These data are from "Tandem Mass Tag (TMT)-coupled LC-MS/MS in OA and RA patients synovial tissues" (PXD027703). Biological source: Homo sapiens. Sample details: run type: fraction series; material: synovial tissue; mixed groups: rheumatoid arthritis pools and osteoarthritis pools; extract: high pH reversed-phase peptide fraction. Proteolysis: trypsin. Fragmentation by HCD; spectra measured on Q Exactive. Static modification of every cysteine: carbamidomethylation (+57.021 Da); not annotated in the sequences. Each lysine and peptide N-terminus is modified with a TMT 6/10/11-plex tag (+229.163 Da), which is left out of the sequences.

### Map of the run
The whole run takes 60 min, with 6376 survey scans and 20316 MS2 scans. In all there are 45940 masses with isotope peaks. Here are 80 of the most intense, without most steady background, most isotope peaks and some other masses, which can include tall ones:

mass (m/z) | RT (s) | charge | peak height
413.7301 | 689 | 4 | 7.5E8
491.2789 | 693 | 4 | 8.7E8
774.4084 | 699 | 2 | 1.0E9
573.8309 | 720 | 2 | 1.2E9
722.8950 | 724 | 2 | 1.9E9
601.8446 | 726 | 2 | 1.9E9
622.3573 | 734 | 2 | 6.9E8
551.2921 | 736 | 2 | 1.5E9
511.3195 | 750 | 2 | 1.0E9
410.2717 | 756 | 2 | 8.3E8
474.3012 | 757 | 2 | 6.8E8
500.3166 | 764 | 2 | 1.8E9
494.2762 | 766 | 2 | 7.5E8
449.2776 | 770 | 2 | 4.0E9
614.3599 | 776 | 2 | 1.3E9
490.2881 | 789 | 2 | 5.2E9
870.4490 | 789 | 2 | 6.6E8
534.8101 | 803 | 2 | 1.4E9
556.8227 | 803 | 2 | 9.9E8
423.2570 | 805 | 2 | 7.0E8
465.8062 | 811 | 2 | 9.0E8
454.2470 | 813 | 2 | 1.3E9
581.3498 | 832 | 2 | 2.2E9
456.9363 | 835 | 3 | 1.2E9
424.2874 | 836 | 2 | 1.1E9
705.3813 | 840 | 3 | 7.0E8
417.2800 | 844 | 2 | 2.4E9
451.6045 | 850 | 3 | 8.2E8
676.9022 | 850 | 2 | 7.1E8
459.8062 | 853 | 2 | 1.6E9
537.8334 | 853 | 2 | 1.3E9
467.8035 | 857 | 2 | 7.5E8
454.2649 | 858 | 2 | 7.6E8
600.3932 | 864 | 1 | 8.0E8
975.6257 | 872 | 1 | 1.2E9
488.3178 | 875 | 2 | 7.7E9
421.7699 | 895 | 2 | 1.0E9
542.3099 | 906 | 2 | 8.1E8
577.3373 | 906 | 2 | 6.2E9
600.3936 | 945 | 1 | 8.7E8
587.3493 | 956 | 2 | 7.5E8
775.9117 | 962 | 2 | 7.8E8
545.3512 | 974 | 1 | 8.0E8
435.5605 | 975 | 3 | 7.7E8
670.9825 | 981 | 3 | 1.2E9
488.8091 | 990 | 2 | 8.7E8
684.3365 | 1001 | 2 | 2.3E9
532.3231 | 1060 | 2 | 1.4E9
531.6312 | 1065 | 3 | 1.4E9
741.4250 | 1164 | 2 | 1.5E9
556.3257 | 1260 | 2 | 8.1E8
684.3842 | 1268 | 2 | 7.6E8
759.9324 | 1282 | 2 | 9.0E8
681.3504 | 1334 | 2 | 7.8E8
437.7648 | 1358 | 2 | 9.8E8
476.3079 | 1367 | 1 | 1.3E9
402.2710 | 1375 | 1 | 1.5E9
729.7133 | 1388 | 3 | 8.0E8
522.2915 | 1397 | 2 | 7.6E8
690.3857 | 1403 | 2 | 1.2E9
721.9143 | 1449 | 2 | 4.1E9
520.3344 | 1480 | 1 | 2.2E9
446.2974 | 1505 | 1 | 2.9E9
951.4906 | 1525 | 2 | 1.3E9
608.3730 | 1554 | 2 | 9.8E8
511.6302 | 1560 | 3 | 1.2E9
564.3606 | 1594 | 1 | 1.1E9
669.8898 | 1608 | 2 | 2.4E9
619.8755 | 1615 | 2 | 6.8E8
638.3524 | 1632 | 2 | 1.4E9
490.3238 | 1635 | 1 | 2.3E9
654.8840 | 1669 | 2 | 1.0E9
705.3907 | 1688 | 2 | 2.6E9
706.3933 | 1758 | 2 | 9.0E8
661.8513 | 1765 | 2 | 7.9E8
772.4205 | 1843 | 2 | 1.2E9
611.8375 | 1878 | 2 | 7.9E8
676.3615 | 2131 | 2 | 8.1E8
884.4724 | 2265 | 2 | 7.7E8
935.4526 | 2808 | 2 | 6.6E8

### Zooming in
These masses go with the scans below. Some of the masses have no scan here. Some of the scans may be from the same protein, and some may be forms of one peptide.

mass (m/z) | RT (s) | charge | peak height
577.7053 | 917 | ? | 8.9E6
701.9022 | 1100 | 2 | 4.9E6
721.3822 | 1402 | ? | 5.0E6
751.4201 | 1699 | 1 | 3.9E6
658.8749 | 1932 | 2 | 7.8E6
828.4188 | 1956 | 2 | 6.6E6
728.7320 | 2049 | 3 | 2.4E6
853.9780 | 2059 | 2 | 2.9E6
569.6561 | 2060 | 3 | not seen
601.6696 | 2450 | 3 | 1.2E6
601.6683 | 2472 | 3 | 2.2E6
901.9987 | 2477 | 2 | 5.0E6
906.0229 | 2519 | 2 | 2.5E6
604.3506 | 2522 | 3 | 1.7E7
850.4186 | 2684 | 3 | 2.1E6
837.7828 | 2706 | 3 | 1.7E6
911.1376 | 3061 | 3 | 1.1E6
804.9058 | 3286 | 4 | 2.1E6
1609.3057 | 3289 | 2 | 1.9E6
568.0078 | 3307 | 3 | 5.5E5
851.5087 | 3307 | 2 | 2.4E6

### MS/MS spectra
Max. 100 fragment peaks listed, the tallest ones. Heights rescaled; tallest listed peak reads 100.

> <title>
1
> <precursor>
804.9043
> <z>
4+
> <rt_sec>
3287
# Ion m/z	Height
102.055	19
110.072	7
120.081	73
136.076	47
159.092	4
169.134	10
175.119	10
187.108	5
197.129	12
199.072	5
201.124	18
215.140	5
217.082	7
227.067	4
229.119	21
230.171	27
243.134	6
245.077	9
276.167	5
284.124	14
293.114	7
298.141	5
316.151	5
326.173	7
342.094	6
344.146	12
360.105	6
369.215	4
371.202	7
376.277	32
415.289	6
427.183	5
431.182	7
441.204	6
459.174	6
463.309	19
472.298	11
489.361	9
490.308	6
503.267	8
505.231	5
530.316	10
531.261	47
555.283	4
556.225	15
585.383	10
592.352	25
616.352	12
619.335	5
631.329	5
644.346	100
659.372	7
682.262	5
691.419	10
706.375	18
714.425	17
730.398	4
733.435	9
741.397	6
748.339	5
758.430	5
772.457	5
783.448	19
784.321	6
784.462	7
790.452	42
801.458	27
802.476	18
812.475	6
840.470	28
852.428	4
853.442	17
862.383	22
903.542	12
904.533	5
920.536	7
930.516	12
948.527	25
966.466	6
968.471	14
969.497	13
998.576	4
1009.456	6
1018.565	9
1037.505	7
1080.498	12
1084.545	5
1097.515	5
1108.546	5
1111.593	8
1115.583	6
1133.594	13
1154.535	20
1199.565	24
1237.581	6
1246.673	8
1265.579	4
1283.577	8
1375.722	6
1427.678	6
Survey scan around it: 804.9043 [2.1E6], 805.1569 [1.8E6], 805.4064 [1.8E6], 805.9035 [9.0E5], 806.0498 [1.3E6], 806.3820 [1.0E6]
Match: DGELPVEDDIDLSDVELDDLGKDEL
Match probability: 99%
Source protein: Protein disulfide-isomerase A6 (PDIA6, Q15084)
Annotation: b4 at 644.35, b3 at 531.26, y5 at 790.45, b6 at 840.47, tag ion at 230.17, b9 at 1199.57, Imm-E at 102.06, PVEDD internal at 556.23, y8 at 1133.59, b7 at 969.50, VED internal at 344.15, y6 at 903.54, a4 at 616.35, GKD internal at 530.32, y4 at 733.44, y7 at 1018.57, y9 at 1246.67, a3 at 503.27, DLSD internal at 431.18, PVE internal at 326.17, b11 at 1427.68, y8-H2O at 1115.58, a6 at 812.48, EDD internal at 360.11, VEDD internal at 459.17, y2-H2O at 243.13, EDD-H2O internal at 342.09, b5 at 741.40, y10 at 1375.72, DLS-H2O internal at 298.14, DLS internal at 316.15, b8 at 1084.55

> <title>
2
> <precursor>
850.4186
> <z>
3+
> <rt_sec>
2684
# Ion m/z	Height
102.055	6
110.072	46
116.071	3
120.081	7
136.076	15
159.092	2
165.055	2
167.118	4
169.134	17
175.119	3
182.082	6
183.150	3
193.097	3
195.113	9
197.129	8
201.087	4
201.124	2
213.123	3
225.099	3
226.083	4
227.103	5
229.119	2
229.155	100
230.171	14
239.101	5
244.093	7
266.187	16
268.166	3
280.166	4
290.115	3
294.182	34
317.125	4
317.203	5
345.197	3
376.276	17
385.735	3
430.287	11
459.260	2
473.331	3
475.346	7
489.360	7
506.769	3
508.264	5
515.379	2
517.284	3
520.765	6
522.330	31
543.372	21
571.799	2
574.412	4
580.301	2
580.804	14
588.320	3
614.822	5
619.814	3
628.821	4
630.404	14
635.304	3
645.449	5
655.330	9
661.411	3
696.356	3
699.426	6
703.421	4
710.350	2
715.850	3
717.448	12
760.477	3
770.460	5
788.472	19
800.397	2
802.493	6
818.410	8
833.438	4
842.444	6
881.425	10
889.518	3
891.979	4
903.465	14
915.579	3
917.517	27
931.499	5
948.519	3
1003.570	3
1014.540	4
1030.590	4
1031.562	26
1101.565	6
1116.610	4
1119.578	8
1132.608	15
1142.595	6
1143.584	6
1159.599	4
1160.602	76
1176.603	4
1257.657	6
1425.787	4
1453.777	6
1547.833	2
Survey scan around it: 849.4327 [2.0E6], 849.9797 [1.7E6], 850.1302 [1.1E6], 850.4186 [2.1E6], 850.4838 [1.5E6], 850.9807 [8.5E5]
Match: EQTTVDHFWGLDDDGDLK
Match probability: 90%
Source protein: SUN domain-containing protein 1 (SUN1, O94901)
Annotation: Imm-H at 110.07, y3-NH3++ at 294.18, y1 at 376.28, b6 at 903.47, tag ion at 230.17, y13++ at 881.43, y8 at 1119.58, Imm-F at 120.08, y2 at 489.36, b7++ at 520.77, Imm-E at 102.06, y8-H2O at 1101.57, y9 at 1176.60, y4 at 661.41, b3 at 588.32, b10++ at 715.85, Imm-W at 159.09

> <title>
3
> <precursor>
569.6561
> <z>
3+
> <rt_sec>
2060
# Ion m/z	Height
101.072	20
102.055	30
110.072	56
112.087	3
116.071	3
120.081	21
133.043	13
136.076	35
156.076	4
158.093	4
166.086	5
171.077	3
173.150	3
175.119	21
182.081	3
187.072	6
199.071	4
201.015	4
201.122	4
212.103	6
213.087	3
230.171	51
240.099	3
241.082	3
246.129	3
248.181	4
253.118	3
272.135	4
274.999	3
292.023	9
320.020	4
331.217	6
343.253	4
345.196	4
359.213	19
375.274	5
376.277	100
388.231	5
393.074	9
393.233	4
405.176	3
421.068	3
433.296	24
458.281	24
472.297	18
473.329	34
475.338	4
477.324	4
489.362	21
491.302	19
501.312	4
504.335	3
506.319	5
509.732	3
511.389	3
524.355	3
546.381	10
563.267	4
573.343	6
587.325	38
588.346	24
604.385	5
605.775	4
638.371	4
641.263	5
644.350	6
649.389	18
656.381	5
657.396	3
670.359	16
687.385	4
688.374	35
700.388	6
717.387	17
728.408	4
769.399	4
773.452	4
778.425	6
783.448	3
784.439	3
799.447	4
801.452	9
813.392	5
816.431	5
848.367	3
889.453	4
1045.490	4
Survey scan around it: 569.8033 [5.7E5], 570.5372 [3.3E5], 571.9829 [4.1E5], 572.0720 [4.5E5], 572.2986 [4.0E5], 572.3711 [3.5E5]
Match: ELDTIQECIK
Match probability: 90%
Source protein: Uveal autoantigen with coiled-coil domains and ankyrin repeats (UACA, Q9BZF9)
Annotation: y1 at 376.28, tag ion at 230.17, b3 at 587.33, b4 at 688.37, Imm-E at 102.06, y2 at 489.36, Imm-Q at 101.07, b1 at 359.21, b2 at 472.30, y3 at 649.39, b4-H2O at 670.36, Imm-C(cam) at 133.04, b5 at 801.45, a1 at 331.22, y4 at 778.43, y5-NH3 at 889.45, b5-H2O at 783.45

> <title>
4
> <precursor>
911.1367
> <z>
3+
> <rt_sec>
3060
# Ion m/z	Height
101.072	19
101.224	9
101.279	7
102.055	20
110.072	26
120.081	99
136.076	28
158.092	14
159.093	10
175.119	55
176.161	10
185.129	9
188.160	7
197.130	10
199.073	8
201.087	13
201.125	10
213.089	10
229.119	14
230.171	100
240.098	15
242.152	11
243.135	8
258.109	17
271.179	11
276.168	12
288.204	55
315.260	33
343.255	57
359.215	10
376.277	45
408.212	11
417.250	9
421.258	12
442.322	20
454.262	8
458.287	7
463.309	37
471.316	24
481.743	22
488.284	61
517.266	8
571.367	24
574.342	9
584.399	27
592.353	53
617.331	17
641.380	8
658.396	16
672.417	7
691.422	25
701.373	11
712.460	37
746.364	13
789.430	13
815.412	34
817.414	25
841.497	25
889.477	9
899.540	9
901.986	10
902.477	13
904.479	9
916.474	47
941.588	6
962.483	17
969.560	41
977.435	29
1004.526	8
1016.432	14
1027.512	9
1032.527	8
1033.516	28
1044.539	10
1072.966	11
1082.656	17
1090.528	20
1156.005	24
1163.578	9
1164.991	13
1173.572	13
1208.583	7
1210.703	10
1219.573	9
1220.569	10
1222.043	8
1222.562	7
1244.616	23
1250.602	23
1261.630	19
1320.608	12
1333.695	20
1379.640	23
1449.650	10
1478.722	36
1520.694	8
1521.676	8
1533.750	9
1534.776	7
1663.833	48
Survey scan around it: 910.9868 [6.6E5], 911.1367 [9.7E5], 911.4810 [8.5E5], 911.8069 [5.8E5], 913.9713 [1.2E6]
Match: EVNENFAIDLIAEQPVSEVETR
Match probability: 99%
Source protein: NADH dehydrogenase [ubiquinone] iron-sulfur protein 6, mitochondrial (NDUFS6, O75380)
Annotation: tag ion at 230.17, Imm-F at 120.08, y1 at 175.12, y8 at 916.47, b5 at 815.41, b7 at 1033.52, y11 at 1244.62, Imm-E at 102.06, b9 at 1261.63, Imm-Q at 101.07, b6 at 962.48, y1-NH3 at 158.09, y10 at 1173.57, y2 at 276.17, b4 at 701.37, b1 at 359.22, y9 at 1044.54, y9-NH3 at 1027.51, b2 at 458.29
Further peaks fit a co-eluting peptide: IVESMQSTLDAEIR (2+), giving y2 at 288.20, y3 at 417.25, b2 at 442.32, y4 at 488.28, b3 at 571.37, b4 at 658.40, y8 at 904.48, b7 at 1004.53, y10 at 1163.58, y11 at 1250.60, b10 at 1333.70, y13 at 1478.72

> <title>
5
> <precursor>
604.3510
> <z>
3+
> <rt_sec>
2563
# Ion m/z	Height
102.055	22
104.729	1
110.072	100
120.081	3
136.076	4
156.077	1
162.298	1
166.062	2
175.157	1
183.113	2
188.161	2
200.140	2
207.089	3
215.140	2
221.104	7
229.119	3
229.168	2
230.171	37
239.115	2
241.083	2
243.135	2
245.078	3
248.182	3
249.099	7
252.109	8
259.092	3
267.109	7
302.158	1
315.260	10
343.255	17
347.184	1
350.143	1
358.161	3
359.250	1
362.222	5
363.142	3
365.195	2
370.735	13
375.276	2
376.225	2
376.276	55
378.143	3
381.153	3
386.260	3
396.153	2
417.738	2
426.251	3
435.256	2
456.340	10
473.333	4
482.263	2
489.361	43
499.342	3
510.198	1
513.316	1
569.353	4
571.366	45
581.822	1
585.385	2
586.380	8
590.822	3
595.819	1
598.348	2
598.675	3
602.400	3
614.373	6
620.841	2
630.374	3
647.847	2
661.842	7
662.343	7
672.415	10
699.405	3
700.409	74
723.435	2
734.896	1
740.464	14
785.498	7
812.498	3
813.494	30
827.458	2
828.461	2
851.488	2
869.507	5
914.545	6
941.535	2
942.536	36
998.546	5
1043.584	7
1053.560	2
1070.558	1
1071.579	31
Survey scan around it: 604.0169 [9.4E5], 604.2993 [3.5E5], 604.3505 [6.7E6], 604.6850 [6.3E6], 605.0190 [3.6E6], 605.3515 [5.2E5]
Match: ILDEIEEHNIK
Match probability: 99%
Source protein: Septin-2 (SEPTIN2, Q15019)
Annotation: Imm-H at 110.07, b4 at 700.41, y1 at 376.28, b3 at 571.37, y2 at 489.36, tag ion at 230.17, b6 at 942.54, b7 at 1071.58, b5 at 813.49, Imm-E at 102.06, b1 at 343.26, y4 at 740.46, y4++ at 370.74, b2 at 456.34, a4 at 672.42, a1 at 315.26, HN internal at 252.11, y3-NH3 at 586.38, a7 at 1043.58, a5 at 785.50, EH internal at 267.11, b9++ isotope at 662.34, EH-H2O internal at 249.10, b9++ at 661.84, a6 at 914.55, y4-NH3++ at 362.22, y5 at 869.51, y6 at 998.55, EHN-H2O internal at 363.14, EEH-H2O internal at 378.14, LDE internal at 358.16, prec-NH3+++ at 598.68, EHN internal at 381.15, DE internal at 245.08, EE internal at 259.09, LD internal at 229.12, y5-H2O++ at 426.25, EI internal at 243.14, y5-H2O at 851.49, y4-NH3 at 723.44, EH-CO internal at 239.12, prec-H2O+++ at 598.35, EEH internal at 396.15, EE-H2O internal at 241.08, EI-CO internal at 215.14, b7-H2O at 1053.56, y5++ at 435.26, y8++ at 620.84, HNI internal at 365.20, b8-H2O++ at 595.82, y10++ at 734.90, y1-NH3 at 359.25, EEHN internal at 510.20

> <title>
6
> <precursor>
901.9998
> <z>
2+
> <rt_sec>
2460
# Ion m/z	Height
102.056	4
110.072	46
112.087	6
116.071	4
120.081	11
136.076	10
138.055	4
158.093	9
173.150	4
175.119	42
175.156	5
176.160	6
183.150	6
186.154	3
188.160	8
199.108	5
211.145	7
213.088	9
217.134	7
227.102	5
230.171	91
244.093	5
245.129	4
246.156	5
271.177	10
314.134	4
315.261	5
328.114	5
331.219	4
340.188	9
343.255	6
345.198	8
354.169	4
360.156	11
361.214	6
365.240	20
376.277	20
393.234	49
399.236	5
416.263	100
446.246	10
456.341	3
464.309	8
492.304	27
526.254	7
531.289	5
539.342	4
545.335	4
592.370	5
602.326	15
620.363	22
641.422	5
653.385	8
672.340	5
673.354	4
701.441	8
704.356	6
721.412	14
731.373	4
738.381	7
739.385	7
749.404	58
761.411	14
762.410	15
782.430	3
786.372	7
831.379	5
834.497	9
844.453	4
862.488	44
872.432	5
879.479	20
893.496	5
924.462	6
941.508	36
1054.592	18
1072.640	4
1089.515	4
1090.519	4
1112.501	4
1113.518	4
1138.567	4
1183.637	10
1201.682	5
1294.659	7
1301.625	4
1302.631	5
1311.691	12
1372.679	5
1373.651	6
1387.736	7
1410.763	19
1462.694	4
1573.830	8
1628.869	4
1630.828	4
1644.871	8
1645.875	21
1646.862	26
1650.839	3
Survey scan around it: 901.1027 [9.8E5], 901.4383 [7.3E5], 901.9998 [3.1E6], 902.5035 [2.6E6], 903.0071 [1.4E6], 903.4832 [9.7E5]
Match: YVQELPLEADGALR
Match probability: 99%
Source protein: von Willebrand factor A domain-containing protein 5A (VWA5A, O00534)
Annotation: y4 at 416.26, tag ion at 230.17, b4 at 749.40, b1 at 393.23, b5 at 862.49, y1 at 175.12, y9 at 941.51, b2 at 492.30, b3 at 620.36, a1 at 365.24, y13 at 1410.76, y10 at 1054.59, y6 at 602.33, a4 at 721.41, y12 at 1311.69, y2-NH3 at 271.18, Imm-Y at 136.08, y11 at 1183.64, y1-NH3 at 158.09, a5 at 834.50, ELP internal at 340.19, a2 at 464.31, PLEAD internal at 526.25, b10 at 1387.74, LP internal at 211.15, y12-NH3 at 1294.66, LP-CO internal at 183.15, Imm-R-NH3 at 112.09, ADG internal at 244.09, y5 at 531.29, b8 at 1201.68, a3 at 592.37, y4-NH3 at 399.24, b13 at 1628.87, y8 at 844.45, y7 at 731.37, Imm-E at 102.06

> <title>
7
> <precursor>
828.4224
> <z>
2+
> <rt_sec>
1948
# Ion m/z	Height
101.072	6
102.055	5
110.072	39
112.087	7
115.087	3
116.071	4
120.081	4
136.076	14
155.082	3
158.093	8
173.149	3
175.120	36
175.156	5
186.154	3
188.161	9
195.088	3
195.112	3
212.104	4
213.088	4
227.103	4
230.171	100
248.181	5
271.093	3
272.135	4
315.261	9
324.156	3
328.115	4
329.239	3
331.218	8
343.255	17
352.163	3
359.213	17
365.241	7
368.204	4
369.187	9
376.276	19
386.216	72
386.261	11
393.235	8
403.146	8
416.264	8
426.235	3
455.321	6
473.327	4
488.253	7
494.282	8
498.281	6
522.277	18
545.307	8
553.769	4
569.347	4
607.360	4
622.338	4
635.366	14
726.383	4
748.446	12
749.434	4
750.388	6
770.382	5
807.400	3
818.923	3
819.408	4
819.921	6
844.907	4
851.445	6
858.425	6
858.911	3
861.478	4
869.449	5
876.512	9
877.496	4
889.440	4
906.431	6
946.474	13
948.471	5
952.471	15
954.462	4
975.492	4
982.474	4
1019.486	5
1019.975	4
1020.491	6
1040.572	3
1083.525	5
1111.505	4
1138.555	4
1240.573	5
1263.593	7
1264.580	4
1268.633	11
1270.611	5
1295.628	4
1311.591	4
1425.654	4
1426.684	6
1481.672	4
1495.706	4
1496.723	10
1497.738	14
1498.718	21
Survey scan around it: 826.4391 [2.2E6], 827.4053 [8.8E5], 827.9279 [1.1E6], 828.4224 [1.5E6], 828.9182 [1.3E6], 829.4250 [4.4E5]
Match: YTQQTMEEALGR
Match probability: 99%
Source protein: von Willebrand factor A domain-containing protein 5A (VWA5A, O00534)
Annotation: tag ion at 230.17, y1 at 175.12, Imm-Y at 136.08, b1 at 393.24, y1-NH3 at 158.09, y4 at 416.26, y5 at 545.31, b2 at 494.28, y11 at 1263.59, a1 at 365.24, Imm-R-NH3 at 112.09, b5 at 851.45, Imm-Q at 101.07, y8 at 906.43, b4 at 750.39, b8 at 1240.57, Imm-E at 102.06, b6 at 982.47, b9 at 1311.59, prec-H2O++ at 819.41, b3 at 622.34

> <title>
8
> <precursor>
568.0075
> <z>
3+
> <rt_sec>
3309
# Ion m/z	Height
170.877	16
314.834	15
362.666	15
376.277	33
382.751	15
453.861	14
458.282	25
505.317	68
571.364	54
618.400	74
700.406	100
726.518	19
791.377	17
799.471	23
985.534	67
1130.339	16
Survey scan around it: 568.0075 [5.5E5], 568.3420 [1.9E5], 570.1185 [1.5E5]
Match: DLLEVADVLEK
Match probability: 99%
Source protein: GrpE protein homolog 1, mitochondrial (GRPEL1, Q9HAV7)
Annotation: b4 at 700.41, y3 at 618.40, y2 at 505.32, b7 at 985.53, b3 at 571.36, y1 at 376.28, b2 at 458.28, b5 at 799.47

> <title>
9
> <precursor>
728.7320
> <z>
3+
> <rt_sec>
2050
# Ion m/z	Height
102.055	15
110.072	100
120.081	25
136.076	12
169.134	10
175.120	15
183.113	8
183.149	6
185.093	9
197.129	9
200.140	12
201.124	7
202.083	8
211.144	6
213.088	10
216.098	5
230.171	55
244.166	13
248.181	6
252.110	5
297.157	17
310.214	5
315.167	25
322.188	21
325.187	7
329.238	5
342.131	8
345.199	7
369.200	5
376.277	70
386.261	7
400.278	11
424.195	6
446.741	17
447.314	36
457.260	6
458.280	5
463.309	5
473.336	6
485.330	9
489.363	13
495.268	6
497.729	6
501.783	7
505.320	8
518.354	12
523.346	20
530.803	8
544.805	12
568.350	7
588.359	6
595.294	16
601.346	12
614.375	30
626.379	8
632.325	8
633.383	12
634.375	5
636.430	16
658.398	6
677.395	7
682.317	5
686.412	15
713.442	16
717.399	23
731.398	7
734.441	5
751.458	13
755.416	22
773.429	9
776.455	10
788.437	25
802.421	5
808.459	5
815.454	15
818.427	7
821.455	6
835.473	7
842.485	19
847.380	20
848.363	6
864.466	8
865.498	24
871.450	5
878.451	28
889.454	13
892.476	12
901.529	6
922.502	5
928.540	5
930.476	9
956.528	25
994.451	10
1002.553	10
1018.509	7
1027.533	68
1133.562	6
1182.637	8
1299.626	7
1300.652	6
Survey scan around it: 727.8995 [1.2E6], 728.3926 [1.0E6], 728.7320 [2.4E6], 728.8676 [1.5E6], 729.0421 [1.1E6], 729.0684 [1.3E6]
Match: GVVEVENPEHNDFLK
Match probability: 99%
Source protein: Septin-2 (SEPTIN2, Q15019)
Annotation: Imm-H at 110.07, y1 at 376.28, tag ion at 230.17, b4 at 614.38, b7 at 956.53, Imm-F at 120.08, y5 at 865.50, b6 at 842.49, y3 at 636.43, b5 at 713.44, Imm-E at 102.06, y2 at 489.36, y4 at 751.46, y6 at 1002.55, b3 at 485.33, b2 at 386.26, y6++ at 501.78

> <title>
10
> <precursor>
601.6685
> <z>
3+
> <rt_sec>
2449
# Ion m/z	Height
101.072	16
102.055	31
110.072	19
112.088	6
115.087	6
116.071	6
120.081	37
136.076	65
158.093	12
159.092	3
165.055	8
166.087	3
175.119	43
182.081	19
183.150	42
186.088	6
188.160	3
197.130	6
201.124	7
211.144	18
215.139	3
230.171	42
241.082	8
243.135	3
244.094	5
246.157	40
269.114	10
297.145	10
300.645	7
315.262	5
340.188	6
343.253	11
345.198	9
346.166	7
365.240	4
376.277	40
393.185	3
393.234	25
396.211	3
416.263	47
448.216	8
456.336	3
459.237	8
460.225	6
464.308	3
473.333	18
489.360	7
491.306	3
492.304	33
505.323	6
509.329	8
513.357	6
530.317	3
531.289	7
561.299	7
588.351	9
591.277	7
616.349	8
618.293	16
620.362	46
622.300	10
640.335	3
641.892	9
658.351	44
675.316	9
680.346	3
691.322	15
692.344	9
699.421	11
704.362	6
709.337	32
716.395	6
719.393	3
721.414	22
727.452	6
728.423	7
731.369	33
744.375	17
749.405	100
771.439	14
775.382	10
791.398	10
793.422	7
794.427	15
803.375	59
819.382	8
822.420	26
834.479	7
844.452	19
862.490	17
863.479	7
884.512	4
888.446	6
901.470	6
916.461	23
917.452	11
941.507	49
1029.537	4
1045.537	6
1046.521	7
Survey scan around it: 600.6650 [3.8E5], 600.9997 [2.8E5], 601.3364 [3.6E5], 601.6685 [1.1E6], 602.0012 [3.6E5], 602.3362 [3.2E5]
The same neutral mass as scan 6, at another charge and at about the same time. Shared peaks include that scan's b4, b5, y1, y4, y5, y7, y8 and y9.
Match: YVQELPLEADGALR
Match probability: 99%
Source protein: von Willebrand factor A domain-containing protein 5A (VWA5A, O00534)
Annotation: b4 at 749.41, Imm-Y at 136.08, y9 at 941.51, y4 at 416.26, b3 at 620.36, y1 at 175.12, tag ion at 230.17, y7 at 731.37, b2 at 492.30, Imm-E at 102.06, b1 at 393.23, a4 at 721.41, y8 at 844.45, b5 at 862.49, Imm-Q at 101.07, y1-NH3 at 158.09, y5 at 531.29, Imm-R-NH3 at 112.09, ELP internal at 340.19, ADG internal at 244.09, a1 at 365.24, a2 at 464.31
Further peaks fit a co-eluting peptide: DDGTGQLLLPLSDAR (3+), giving y2 at 246.16, y4 at 448.22, b2 at 460.23, y5 at 561.30, b4 at 618.29, y6 at 658.35, b5 at 675.32, y7 at 771.44, b6 at 803.38, b7 at 916.46, b8 at 1029.54

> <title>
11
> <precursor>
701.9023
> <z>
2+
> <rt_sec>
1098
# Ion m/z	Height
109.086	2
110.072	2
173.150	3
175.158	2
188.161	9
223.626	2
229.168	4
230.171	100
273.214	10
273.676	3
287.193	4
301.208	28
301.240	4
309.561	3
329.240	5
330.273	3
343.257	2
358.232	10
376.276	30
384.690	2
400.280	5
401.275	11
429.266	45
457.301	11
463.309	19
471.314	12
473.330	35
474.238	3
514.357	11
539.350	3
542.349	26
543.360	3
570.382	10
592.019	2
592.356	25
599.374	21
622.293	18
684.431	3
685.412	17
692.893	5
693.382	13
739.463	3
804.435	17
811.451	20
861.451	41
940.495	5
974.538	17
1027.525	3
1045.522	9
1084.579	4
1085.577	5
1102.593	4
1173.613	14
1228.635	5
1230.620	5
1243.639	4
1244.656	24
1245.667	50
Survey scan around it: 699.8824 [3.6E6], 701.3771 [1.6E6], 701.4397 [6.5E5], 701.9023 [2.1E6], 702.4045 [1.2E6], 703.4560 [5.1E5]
Match: AQLGPDESK
Match probability: 99%
Source protein: Histidine--tRNA ligase, cytoplasmic (HARS1, P12081)
Annotation: tag ion at 230.17, b2 at 429.27, y6 at 861.45, y1 at 376.28, b1 at 301.21, b3 at 542.35, y3 at 592.36, b4 at 599.37, b6 at 811.45, y2 at 463.31, y5 at 804.44, y7 at 974.54, prec-NH3++ at 693.38, a3 at 514.36, a2 at 401.28, a1 at 273.21, b7 at 940.50, prec-H2O++ at 692.89, y8-NH3 at 1085.58, y8 at 1102.59, y8-H2O at 1084.58, b8 at 1027.53

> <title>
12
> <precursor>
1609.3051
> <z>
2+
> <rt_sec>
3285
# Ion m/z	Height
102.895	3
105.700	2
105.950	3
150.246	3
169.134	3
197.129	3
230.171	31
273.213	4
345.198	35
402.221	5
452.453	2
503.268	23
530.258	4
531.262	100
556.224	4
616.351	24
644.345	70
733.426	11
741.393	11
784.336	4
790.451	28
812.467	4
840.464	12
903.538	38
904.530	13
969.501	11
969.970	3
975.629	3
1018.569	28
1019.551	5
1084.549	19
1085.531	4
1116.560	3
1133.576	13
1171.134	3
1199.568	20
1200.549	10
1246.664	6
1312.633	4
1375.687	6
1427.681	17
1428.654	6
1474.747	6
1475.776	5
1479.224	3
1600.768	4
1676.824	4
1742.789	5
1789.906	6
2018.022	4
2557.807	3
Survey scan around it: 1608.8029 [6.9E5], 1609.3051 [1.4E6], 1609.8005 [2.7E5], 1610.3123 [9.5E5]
Match: DGELPVEDDIDLSDVELDDLGKDEL isolated at M+1
Match probability: 99%
Source protein: Protein disulfide-isomerase A6 (PDIA6, Q15084)
Annotation: b3 at 531.26, b4 at 644.35, y6 at 903.54, b1 at 345.20, tag ion at 230.17, y7 at 1018.57, y5 at 790.45, a4 at 616.35, a3 at 503.27, b9 at 1199.57, b8 at 1084.55, b11 at 1427.68, y8 at 1133.58, b6 at 840.46, b7 at 969.50, y4 at 733.43, b5 at 741.39, y9 at 1246.66, y14 at 1789.91, b14 at 1742.79, b2 at 402.22, y13 at 1676.82, a6 at 812.47, b10 at 1312.63, PVEDD internal at 556.22, y16 at 2018.02, y8-NH3 at 1116.56, PV-CO internal at 169.13, PV internal at 197.13

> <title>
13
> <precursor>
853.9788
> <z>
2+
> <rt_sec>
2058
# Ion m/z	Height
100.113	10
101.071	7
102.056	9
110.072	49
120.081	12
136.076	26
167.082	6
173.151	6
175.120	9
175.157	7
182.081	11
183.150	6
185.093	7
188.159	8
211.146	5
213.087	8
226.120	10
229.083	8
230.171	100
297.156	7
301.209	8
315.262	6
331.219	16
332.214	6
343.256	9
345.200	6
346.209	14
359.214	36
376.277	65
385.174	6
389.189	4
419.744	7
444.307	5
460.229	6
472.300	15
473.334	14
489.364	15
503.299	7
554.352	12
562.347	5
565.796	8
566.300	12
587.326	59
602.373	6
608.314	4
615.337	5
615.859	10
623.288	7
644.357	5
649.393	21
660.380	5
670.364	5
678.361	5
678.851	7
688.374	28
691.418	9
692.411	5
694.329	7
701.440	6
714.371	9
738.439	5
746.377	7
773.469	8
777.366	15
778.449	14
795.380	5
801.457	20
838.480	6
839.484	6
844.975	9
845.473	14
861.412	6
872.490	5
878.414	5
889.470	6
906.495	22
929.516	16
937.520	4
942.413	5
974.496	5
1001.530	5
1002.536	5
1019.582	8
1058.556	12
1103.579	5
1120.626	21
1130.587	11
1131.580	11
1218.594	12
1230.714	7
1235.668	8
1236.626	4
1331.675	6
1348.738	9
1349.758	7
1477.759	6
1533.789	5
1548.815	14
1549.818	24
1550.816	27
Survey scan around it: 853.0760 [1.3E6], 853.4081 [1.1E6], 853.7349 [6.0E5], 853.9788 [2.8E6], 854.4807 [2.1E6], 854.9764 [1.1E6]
The same neutral mass as scan 3, at another charge and at about the same time. Recurring here: scan 3's b1, b2, b3, b4, b5, y1, y2 and y3.
Match: ELDTIQECIK
Match probability: 99%
Source protein: Uveal autoantigen with coiled-coil domains and ankyrin repeats (UACA, Q9BZF9)
Annotation: tag ion at 230.17, y1 at 376.28, b3 at 587.33, b1 at 359.21, b4 at 688.37, y5 at 906.50, y7 at 1120.63, y3 at 649.39, b5 at 801.46, b6 at 929.52, a1 at 331.22, b2 at 472.30, y2 at 489.36, prec-H2O++ isotope at 845.47, b7 at 1058.56, b8 at 1218.59, Imm-E at 102.06, y9 at 1348.74, prec-H2O++ at 844.98, y6 at 1019.58, Imm-Q at 101.07, b9 at 1331.68, y5-NH3 at 889.47, a2 at 444.31, a4 at 660.38, b4-H2O at 670.36

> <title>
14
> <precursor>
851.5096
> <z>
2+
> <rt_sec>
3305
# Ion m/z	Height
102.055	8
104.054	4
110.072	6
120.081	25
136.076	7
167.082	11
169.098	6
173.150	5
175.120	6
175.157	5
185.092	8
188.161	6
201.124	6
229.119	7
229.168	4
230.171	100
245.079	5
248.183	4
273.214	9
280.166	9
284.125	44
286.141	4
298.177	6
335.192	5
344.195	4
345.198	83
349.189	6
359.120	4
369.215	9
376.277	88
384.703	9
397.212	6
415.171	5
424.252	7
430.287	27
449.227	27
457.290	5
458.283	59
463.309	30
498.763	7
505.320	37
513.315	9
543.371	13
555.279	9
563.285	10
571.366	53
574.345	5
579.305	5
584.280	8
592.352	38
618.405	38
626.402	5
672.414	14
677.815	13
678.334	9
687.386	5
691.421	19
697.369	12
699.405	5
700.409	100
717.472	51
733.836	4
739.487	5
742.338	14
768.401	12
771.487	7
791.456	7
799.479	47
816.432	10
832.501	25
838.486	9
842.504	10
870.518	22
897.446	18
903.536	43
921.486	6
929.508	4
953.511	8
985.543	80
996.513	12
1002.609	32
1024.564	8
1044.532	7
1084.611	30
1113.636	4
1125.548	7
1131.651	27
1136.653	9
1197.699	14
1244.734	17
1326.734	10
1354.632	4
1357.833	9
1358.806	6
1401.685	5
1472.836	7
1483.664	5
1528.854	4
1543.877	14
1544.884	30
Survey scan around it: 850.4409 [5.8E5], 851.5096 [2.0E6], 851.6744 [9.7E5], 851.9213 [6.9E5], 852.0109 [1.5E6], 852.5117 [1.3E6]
Same neutral mass as scan 8, at another charge and at about the same time. The peaks in common include that scan's b2, b3, b4, b5, b7, y1, y2 and y3.
Match: DLLEVADVLEK
Match probability: 99%
Source protein: GrpE protein homolog 1, mitochondrial (GRPEL1, Q9HAV7)
Annotation: b4 at 700.41, tag ion at 230.17, y1 at 376.28, b1 at 345.20, b7 at 985.54, b2 at 458.28, b3 at 571.37, y4 at 717.47, b5 at 799.48, y6 at 903.54, y3 at 618.41, y2 at 505.32, y7 at 1002.61, b8 at 1084.61, y8 at 1131.65, a2 at 430.29, y5 at 832.50, b6 at 870.52, y9 at 1244.73, a4 at 672.41, b9 at 1197.70, a3 at 543.37, prec-H2O++ at 842.50, b10 at 1326.73, Imm-E at 102.06, EV internal at 229.12, a5 at 771.49, EV-CO internal at 201.12, VAD internal at 286.14, y8-H2O at 1113.64

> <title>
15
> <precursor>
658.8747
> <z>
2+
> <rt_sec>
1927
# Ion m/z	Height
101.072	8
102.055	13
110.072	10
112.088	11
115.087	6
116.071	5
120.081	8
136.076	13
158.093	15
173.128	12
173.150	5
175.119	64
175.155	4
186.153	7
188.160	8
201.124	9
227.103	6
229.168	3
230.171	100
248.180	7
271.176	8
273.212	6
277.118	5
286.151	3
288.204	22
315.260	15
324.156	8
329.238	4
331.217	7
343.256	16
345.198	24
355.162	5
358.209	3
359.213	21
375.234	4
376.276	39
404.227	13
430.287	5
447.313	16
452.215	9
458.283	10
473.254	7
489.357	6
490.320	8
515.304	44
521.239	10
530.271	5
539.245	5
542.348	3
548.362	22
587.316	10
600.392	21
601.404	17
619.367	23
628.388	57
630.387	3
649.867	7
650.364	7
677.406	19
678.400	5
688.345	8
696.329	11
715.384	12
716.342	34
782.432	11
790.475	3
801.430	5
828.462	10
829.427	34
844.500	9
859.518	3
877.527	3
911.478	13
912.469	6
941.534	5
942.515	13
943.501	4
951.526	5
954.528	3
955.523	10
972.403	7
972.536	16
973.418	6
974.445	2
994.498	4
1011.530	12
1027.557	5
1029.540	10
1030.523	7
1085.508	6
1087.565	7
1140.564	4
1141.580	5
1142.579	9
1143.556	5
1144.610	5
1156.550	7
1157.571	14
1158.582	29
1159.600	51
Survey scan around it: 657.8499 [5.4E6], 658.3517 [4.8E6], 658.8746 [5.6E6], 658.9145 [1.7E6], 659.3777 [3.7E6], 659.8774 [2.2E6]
Match: DQGGELLSLR
Match probability: 99%
Source protein: Histidine--tRNA ligase, cytoplasmic (HARS1, P12081) (or a close relative)
Annotation: tag ion at 230.17, y1 at 175.12, b6 at 829.43, b5 at 716.34, b1 at 345.20, y2 at 288.20, y5 at 601.40, y9 at 972.54, y1-NH3 at 158.09, b7 at 942.52, Imm-E at 102.06, b8-H2O at 1011.53, Imm-R-NH3 at 112.09, b8 at 1029.54, y9-NH3 at 955.52, y8 at 844.50, Imm-Q at 101.07, a5 at 688.35, y2-NH3 at 271.18, b2 at 473.25, prec-NH3++ at 650.36, prec-H2O++ at 649.87, a6 at 801.43, b3 at 530.27, y3 at 375.23, y9-H2O at 954.53, y3-NH3 at 358.21
Further peaks fit a co-eluting peptide: IFEYETQR (2+), giving y3 at 404.23, b2 at 490.32, b3 at 619.37, y5 at 696.33, b4 at 782.43, b5 at 911.48

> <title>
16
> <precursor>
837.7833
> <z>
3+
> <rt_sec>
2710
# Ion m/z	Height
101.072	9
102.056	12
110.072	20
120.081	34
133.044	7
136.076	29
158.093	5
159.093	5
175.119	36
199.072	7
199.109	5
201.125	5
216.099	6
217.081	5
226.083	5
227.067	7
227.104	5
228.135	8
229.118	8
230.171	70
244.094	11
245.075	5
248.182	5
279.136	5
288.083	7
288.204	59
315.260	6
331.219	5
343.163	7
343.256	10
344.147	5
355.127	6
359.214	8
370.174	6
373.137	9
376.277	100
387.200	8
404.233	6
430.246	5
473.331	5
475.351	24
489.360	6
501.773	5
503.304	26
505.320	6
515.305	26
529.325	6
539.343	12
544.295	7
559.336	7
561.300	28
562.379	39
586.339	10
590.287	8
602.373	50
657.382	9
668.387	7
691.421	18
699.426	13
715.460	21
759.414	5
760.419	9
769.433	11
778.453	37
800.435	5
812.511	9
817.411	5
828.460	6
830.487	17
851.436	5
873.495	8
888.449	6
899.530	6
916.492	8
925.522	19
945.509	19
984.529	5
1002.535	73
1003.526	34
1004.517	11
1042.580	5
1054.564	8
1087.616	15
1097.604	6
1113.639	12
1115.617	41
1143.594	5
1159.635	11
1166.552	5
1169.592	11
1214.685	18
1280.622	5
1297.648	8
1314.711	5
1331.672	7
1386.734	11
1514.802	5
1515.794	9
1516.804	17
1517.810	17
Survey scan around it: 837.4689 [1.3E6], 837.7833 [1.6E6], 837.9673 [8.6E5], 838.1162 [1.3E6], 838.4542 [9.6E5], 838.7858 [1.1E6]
Match: SSVVLDDGLVQDEFSESVK
Match probability: 99%
Source protein: Leucyl-cystinyl aminopeptidase (LNPEP, Q9UIQ6)
Annotation: y1 at 376.28, b8 at 1002.54, tag ion at 230.17, b4 at 602.37, b9 at 1115.62, y3 at 562.38, y5 at 778.45, Imm-F at 120.08, b3 at 503.30, b5 at 715.46, b7 at 945.51, y6 at 925.52, y4 at 691.42, b10 at 1214.69, b6 at 830.49, a9 at 1087.62, Imm-E at 102.06, y8 at 1169.59, QD internal at 244.09, Imm-Q at 101.07, QDE internal at 373.14, y9 at 1297.65, VQ internal at 228.14, y7 at 1054.56, LD internal at 229.12, SE-H2O internal at 199.07, DE-H2O internal at 227.07, DDG internal at 288.08, VQD internal at 343.16, b2 at 404.23, QD-CO internal at 216.10, QDE-H2O internal at 355.13, b9-H2O at 1097.60, SE internal at 217.08, DE internal at 245.08, LDD internal at 344.15, y9-NH3 at 1280.62, LD-CO internal at 201.13, b8-H2O at 984.53

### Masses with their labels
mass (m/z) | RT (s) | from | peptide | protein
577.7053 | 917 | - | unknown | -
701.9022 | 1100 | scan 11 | AQLGPDESK | HARS1
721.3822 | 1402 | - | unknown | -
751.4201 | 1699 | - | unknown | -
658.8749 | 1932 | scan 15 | DQGGELLSLR | HARS1 (or a close relative)
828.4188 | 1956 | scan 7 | YTQQTMEEALGR | VWA5A
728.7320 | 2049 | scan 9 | GVVEVENPEHNDFLK | SEPTIN2
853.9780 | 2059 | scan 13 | ELDTIQECIK | UACA
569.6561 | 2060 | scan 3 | ELDTIQECIK | UACA
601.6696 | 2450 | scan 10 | YVQELPLEADGALR | VWA5A
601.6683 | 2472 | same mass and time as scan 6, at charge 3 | YVQELPLEADGALR | VWA5A
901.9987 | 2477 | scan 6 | YVQELPLEADGALR | VWA5A
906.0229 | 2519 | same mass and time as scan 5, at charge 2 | ILDEIEEHNIK | SEPTIN2
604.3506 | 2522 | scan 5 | ILDEIEEHNIK | SEPTIN2
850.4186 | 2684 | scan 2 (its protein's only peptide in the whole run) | EQTTVDHFWGLDDDGDLK | SUN1 (rests on one peptide)
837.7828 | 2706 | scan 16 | SSVVLDDGLVQDEFSESVK | LNPEP
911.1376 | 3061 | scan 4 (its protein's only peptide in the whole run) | EVNENFAIDLIAEQPVSEVETR | NDUFS6 (rests on one peptide)
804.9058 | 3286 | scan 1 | DGELPVEDDIDLSDVELDDLGKDEL | PDIA6
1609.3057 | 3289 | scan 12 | DGELPVEDDIDLSDVELDDLGKDEL isolated at M+1 | PDIA6
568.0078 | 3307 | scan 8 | DLLEVADVLEK | GRPEL1
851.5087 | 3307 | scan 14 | DLLEVADVLEK | GRPEL1

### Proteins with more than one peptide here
- Scans 5 and 9: 2 peptides of Septin-2 (SEPTIN2, Q15019). These scans cover residues 199-209 and 261-275 of its 361 residues.
- Scans 6, 7 and 10: 2 peptides of von Willebrand factor A domain-containing protein 5A (VWA5A, O00534). These scans cover residues 129-142 and 345-356 of its 786 residues.
- Scans 11 and 15: 2 peptides of Histidine--tRNA ligase, cytoplasmic (HARS1, P12081). These scans cover residues 43-51 and 119-128 of its 509 residues. 1 of the peptides could also come from a close relative.